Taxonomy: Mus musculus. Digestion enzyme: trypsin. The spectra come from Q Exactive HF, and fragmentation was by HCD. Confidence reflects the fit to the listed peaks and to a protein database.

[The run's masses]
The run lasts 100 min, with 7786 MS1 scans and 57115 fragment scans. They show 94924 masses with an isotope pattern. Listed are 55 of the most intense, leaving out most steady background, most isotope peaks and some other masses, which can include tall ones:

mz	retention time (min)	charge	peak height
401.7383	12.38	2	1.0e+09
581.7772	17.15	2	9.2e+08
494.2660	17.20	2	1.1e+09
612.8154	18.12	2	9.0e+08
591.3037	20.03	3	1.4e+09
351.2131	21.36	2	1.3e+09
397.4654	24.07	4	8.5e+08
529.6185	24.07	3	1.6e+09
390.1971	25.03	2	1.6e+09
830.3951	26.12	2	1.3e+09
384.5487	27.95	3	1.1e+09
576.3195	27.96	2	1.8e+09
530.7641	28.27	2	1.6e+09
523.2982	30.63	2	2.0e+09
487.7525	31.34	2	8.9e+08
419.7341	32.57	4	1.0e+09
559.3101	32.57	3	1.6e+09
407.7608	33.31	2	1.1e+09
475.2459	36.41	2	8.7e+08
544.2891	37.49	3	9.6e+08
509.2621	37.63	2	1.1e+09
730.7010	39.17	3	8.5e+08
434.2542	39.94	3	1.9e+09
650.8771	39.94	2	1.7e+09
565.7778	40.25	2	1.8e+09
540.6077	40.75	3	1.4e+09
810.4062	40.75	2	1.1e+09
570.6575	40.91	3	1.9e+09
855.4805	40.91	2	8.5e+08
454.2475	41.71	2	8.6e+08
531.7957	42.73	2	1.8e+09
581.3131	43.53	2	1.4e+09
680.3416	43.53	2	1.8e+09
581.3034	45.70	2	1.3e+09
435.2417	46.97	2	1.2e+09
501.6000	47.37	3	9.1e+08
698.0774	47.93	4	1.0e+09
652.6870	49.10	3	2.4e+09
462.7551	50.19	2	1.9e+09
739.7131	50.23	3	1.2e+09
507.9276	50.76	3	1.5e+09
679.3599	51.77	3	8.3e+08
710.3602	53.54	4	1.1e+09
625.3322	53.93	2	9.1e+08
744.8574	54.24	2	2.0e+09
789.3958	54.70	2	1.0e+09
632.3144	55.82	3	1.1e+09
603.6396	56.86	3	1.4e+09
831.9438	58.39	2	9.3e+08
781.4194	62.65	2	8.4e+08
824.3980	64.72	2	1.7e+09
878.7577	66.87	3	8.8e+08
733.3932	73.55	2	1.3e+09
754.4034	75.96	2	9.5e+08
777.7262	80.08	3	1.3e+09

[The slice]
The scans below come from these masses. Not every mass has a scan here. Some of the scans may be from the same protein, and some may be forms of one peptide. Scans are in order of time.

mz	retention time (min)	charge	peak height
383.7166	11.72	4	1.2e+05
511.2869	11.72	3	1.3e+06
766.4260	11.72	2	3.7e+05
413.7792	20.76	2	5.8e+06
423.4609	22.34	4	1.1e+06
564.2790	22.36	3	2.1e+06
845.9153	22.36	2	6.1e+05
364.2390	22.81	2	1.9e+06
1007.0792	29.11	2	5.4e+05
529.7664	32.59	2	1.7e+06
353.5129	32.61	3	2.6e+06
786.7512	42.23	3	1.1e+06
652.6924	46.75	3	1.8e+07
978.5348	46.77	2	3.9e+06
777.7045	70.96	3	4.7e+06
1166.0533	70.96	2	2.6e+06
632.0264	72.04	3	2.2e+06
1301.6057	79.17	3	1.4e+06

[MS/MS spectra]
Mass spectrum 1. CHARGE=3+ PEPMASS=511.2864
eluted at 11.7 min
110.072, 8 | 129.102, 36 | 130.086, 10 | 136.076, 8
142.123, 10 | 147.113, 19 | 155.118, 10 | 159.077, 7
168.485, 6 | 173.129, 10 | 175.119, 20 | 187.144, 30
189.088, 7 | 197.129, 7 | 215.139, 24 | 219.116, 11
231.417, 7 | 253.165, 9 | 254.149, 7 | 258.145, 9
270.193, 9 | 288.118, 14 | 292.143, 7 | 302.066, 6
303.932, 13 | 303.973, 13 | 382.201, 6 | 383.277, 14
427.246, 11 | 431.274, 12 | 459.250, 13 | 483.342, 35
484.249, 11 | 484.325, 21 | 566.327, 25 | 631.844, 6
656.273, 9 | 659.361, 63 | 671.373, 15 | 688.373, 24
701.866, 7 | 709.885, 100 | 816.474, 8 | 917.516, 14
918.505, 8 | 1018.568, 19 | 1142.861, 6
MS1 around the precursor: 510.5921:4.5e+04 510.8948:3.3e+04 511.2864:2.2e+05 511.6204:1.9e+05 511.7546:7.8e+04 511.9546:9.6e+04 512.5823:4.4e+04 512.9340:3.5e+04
Labelled peaks: 175.12 = y1; 431.27 = y3; 688.37 = y5; 816.47 = y6; 917.52 = y7; 1018.57 = y8; 566.33 = y9^2; 659.36 = y11^2; 709.89 = y12^2; 215.14 = b2; 197.13 = b2-H2O; 254.15 = b3-H2O; 187.14 = a2; 159.08 = int TG; 288.12 = int TGE
Suggested sequence: ITGEITTKQEQKR - 99%

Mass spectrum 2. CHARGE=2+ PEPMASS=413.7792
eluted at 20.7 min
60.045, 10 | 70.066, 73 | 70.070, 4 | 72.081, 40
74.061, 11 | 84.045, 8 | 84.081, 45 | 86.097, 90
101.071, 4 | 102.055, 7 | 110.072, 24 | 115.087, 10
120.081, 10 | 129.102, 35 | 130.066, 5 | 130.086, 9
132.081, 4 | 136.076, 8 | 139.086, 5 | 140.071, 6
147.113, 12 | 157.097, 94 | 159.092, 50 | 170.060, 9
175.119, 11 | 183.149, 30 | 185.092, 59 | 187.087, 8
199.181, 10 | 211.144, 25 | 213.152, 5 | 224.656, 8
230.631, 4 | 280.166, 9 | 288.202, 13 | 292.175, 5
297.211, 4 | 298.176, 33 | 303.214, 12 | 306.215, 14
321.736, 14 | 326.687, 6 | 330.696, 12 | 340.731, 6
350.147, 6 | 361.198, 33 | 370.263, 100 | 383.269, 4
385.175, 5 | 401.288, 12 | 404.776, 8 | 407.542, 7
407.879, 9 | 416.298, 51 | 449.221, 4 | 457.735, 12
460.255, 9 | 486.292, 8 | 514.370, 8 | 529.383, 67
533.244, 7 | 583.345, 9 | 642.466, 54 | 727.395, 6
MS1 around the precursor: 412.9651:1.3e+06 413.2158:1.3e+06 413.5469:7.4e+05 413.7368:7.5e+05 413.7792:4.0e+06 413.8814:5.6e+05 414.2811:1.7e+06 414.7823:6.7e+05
Labelled peaks: 147.11 = y1; 303.21 = y2; 416.30 = y3; 529.38 = y4; 642.47 = y5; 321.74 = y5^2; 370.26 = y6^2; 185.09 = b2; 298.18 = b3; 129.10 = y1-H2O; 130.09 = y1-NH3; 280.17 = b3-H2O; 60.05 = a1; 157.10 = a2; 404.78 = prec-H2O^2; 183.15 = int PL-CO; 211.14 = int PL; 70.07 = imm(P); 84.08 = imm(K-NH3); 86.10 = imm(L/I)
Suggested sequence: SPLLIRK - 99%

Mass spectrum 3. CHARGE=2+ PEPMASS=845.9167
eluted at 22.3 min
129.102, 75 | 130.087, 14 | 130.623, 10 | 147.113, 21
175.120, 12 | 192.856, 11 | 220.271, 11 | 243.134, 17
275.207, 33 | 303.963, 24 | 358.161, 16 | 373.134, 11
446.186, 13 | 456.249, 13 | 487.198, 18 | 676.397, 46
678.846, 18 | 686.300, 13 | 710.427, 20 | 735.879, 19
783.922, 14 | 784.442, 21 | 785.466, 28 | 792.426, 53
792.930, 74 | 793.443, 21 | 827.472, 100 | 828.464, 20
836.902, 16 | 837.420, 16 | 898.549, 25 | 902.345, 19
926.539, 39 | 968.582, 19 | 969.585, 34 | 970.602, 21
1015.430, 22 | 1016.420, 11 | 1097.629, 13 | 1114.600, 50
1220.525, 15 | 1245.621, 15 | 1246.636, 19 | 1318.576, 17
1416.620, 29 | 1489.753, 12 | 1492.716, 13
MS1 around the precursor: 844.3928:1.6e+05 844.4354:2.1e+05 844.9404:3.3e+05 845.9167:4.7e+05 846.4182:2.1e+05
Labelled peaks: 147.11 = y1; 275.21 = y2; 676.40 = y6; 926.54 = y8; 1114.60 = y10; 446.19 = b4; 902.35 = b8; 1015.43 = b9; 1416.62 = b13; 129.10 = y1-H2O; 130.09 = y1-NH3; 678.85 = y12-NH3^2; 836.90 = prec-H2O^2
Suggested sequence: TTDQMGMHISSQVKK - 99%

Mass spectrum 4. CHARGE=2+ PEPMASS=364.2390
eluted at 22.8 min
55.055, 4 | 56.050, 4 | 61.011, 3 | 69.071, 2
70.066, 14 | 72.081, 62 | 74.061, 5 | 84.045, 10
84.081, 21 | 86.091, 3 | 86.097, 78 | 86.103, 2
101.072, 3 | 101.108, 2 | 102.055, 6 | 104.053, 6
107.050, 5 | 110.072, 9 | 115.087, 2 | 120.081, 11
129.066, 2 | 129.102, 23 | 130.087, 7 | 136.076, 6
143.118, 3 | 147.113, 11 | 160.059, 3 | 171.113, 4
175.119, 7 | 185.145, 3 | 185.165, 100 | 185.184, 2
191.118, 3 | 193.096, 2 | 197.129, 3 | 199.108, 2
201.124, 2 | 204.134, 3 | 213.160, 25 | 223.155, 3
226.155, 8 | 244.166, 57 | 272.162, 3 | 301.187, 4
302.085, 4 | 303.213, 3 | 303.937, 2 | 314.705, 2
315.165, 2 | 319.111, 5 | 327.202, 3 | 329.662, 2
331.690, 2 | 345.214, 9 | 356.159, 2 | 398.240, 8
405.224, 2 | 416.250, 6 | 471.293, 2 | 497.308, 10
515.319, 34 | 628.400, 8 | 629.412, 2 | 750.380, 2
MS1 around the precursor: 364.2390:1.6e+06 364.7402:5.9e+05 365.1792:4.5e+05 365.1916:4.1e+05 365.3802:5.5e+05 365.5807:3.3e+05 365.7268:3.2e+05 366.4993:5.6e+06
Labelled peaks: 147.11 = y1; 244.17 = y2; 345.21 = y3; 416.25 = y4; 515.32 = y5; 628.40 = y6; 314.71 = y6^2; 213.16 = b2; 129.10 = y1-H2O; 130.09 = y1-NH3; 226.16 = y2-H2O; 327.20 = y3-H2O; 398.24 = y4-H2O; 497.31 = y5-H2O; 185.17 = a2; 143.12 = int VA-CO; 171.11 = int VA; 199.11 = int TP; 272.16 = int VAT; 70.07 = imm(P); 72.08 = imm(V); 74.06 = imm(T); 84.08 = imm(K-NH3); 86.10 = imm(L/I); 101.11 = imm(K)
Suggested sequence: VIVATPK - 99%

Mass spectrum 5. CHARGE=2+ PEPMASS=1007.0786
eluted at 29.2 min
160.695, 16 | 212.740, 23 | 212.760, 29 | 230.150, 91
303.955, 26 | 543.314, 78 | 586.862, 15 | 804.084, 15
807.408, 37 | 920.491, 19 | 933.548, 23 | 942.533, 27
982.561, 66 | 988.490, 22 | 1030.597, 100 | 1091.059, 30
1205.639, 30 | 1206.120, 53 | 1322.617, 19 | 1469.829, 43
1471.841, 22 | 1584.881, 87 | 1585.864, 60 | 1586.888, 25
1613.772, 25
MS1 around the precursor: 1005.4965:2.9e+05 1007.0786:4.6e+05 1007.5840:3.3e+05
Labelled peaks: 543.31 = y5; 933.55 = y9; 1030.60 = y10; 1584.88 = y15; 982.56 = b9; 1469.83 = b14; 230.15 = int TK
Suggested sequence: VVTKPKEEAPPPPVPEVAK selected as M+1 - 60%

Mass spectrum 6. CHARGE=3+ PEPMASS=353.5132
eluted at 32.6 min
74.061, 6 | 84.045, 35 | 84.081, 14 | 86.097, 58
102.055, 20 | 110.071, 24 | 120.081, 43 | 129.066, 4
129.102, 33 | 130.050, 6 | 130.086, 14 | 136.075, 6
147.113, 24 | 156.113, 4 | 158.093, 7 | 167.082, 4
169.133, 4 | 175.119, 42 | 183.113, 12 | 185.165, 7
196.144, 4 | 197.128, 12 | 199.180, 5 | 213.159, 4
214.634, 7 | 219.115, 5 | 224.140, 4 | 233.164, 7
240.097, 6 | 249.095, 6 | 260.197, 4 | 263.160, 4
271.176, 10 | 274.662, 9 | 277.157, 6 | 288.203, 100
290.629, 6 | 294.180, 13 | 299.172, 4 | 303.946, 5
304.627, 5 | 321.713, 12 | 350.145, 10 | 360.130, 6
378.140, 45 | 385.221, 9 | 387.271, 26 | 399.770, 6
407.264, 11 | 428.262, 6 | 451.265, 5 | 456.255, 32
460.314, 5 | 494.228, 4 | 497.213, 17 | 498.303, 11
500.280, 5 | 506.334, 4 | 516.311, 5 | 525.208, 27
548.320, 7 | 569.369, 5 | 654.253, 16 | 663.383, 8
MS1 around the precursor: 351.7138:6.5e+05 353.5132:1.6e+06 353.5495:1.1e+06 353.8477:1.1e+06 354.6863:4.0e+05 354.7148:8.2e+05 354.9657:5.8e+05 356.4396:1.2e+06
Labelled peaks: 175.12 = y1; 288.20 = y2; 387.27 = y3; 516.31 = y4; 663.38 = y5; 158.09 = y1-NH3; 271.18 = y2-NH3; 498.30 = y4-H2O; 378.14 = b3-H2O; 525.21 = b4-H2O; 654.25 = b5-H2O; 102.06 = a1; 185.17 = int VL-CO; 213.16 = int VL; 84.05 = imm(E-H2O); 86.10 = imm(L/I); 110.07 = imm(H); 120.08 = imm(F)
Suggested sequence: EEHFEVLR - 99%

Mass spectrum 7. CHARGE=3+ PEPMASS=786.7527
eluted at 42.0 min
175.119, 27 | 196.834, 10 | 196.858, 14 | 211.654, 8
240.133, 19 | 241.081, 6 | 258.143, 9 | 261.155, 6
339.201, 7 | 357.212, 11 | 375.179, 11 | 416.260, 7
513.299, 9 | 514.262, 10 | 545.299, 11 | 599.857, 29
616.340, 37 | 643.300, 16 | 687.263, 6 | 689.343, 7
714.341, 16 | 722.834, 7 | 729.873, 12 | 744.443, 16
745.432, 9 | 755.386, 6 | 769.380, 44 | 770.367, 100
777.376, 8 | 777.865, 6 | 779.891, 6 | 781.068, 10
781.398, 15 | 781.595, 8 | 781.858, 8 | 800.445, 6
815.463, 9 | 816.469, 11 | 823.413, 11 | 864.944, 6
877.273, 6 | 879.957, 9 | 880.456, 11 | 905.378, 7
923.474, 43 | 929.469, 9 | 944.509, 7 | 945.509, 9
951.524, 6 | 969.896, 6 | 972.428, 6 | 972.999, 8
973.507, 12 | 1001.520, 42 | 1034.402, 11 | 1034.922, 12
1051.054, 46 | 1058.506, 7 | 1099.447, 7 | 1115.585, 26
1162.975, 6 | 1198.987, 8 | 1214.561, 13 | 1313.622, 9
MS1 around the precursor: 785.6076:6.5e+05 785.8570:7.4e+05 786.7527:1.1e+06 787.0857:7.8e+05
Labelled peaks: 175.12 = y1; 929.47 = y7; 1058.51 = y8; 779.89 = y13^2; 823.41 = y14^2; 879.96 = y15^2; 923.47 = y16^2; 973.00 = y17^2; 1001.52 = y18^2; 1051.05 = y19^2; 1115.59 = y20^2; 258.14 = b2; 357.21 = b3; 513.30 = b5; 800.45 = b8; 944.51 = b10; 240.13 = b2-H2O; 339.20 = b3-H2O; 781.07 = prec-NH3^3; 514.26 = int VREE; 781.40 = prec-NH3^3 13C; 880.46 = y15^2 13C; 973.51 = y17^2 13C
Suggested sequence: KEVGVSISGSTVREEHFEVLR - 99%

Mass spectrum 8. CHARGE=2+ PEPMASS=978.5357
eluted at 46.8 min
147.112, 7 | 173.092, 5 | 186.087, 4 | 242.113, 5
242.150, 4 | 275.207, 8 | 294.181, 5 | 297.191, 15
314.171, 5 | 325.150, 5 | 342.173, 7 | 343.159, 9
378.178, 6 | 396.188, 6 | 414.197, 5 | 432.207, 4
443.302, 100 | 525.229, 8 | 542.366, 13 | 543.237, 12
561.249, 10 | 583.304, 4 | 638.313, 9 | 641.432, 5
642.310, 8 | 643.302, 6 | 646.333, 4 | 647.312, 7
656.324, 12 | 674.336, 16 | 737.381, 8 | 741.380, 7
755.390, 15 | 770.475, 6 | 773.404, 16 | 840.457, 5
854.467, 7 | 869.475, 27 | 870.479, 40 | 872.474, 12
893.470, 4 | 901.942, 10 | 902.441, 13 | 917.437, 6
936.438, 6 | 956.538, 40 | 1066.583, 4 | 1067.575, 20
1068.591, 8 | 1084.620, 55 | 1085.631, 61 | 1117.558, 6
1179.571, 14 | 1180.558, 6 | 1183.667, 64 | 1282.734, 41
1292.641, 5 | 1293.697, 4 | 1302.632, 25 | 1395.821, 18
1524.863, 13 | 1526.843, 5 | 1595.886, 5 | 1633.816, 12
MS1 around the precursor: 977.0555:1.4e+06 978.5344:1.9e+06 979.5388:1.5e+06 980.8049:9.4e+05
Labelled peaks: 147.11 = y1; 275.21 = y2; 443.30 = y4; 542.37 = y5; 641.43 = y6; 770.48 = y7; 956.54 = y9; 1183.67 = y11; 1282.73 = y12; 1395.82 = y13; 1524.86 = y14; 1595.89 = y15; 173.09 = b2; 432.21 = b5; 561.25 = b6; 674.34 = b7; 773.40 = b8; 872.47 = b9; 1066.58 = y10-H2O; 1067.58 = y10-NH3; 840.46 = y16-NH3^2; 242.11 = b3-H2O; 343.16 = b4-H2O; 414.20 = b5-H2O; 543.24 = b6-H2O; 656.32 = b7-H2O; 755.39 = b8-H2O; 854.47 = b9-H2O; 186.09 = int QG; 297.19 = int PAK; 314.17 = int AEL
Suggested sequence: ATSTAELVVQGEEVVPAKK - 99%

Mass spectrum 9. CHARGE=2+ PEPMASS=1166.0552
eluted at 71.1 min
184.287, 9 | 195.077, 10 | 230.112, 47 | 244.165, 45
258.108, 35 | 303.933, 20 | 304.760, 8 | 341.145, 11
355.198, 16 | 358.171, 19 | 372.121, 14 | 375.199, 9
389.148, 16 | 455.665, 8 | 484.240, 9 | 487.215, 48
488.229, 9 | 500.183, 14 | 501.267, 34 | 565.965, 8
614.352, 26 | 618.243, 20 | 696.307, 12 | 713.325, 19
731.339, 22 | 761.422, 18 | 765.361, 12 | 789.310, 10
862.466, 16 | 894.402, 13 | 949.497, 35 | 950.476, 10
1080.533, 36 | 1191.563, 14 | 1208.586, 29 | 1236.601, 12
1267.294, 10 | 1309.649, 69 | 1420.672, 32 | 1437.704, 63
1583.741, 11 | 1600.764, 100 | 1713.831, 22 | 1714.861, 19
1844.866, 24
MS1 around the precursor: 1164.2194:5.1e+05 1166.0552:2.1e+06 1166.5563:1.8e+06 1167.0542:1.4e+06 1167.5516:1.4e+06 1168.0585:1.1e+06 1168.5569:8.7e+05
Labelled peaks: 244.17 = y2; 501.27 = y4; 614.35 = y5; 761.42 = y6; 862.47 = y7; 949.50 = y8; 1080.53 = y9; 1208.59 = y10; 1309.65 = y11; 1437.70 = y12; 1600.76 = y13; 1713.83 = y14; 1844.87 = y15; 230.11 = b2; 358.17 = b3; 487.22 = b4; 731.34 = b6; 894.40 = b7; 355.20 = y3-H2O; 484.24 = y4-NH3; 1191.56 = y10-NH3; 1420.67 = y12-NH3; 1583.74 = y13-NH3; 341.15 = b3-NH3; 713.33 = b6-H2O; 258.11 = int QE; 389.15 = int QEM
Suggested sequence: TQQEMLYQTQMSTFIQEPK - 99%

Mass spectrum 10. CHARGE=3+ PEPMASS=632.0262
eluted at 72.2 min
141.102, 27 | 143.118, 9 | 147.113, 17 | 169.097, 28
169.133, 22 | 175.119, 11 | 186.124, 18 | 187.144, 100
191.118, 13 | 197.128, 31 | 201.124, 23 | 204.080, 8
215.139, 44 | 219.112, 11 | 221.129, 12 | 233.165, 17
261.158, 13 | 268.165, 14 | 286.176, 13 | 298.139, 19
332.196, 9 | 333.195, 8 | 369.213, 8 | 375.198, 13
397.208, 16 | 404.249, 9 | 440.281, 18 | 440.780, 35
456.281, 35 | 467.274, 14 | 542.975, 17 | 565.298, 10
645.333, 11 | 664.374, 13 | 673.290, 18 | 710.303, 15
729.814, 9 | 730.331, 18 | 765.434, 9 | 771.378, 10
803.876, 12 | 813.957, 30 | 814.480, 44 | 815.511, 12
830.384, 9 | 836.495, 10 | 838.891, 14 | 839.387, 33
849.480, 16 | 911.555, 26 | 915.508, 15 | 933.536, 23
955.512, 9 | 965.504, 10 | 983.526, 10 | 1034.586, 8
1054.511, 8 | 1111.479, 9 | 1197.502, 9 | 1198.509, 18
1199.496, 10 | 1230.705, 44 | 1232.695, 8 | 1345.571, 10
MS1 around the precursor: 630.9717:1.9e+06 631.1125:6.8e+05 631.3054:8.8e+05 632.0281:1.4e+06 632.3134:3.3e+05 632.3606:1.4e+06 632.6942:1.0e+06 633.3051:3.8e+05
Labelled peaks: -
Suggested sequence: no confident match

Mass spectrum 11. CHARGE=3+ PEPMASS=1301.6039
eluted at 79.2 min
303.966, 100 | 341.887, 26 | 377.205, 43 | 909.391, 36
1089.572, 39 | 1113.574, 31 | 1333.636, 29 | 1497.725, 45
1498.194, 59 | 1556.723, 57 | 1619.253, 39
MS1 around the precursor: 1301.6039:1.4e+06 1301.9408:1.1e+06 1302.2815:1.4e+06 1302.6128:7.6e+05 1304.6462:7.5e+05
Labelled peaks: 377.21 = y3; 1556.72 = y13; 1333.64 = y23^2; 1497.73 = y27^2; 1619.25 = y29^2; 909.39 = b8
Suggested sequence: FTC[Carbamidomethyl]SAVNEAGTVSTSC[Carbamidomethyl]YLAVQ[Deamidated]VSEEFDKETTLTEK - 45%

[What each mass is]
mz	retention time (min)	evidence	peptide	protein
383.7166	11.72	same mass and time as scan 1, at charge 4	ITGEITTKQEQKR	Ttn
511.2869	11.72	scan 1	ITGEITTKQEQKR	Ttn
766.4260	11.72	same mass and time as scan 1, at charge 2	ITGEITTKQEQKR	Ttn
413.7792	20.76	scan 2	SPLLIRK	Ttn
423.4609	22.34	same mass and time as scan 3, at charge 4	TTDQMGMHISSQVKK	Ttn
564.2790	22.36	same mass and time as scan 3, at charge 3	TTDQMGMHISSQVKK	Ttn
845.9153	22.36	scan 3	TTDQMGMHISSQVKK	Ttn
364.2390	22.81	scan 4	VIVATPK	Ttn
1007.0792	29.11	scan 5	VVTKPKEEAPPPPVPEVAK selected as M+1 (uncertain)	a variant or close relative of Ttn, if the peptide is right
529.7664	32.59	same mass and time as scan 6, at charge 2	EEHFEVLR	Ttn
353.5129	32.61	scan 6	EEHFEVLR	Ttn
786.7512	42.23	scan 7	KEVGVSISGSTVREEHFEVLR	Ttn
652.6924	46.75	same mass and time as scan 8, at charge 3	ATSTAELVVQGEEVVPAKK	Ttn
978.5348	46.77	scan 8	ATSTAELVVQGEEVVPAKK	Ttn
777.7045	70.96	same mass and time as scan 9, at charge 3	TQQEMLYQTQMSTFIQEPK	Ttn
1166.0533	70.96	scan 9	TQQEMLYQTQMSTFIQEPK	Ttn
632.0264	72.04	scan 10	unknown	-
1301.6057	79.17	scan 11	FTC[Carbamidomethyl]SAVNEAGTVSTSC[Carbamidomethyl]YLAVQ[Deamidated]VSEEFDKETTLTEK (only a guess)	Ttn, if the peptide is right

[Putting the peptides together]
- Scans 1, 2, 3, 4, 6, 7, 8 and 9: 8 peptides of Titin (Ttn, A2ASS6). These scans cover residues 185-203, 322-328, 538-550, 614-620, 780-794, 903-923 and 1185-1203 of its 35213 residues. Scans 5 and 11 may belong here too.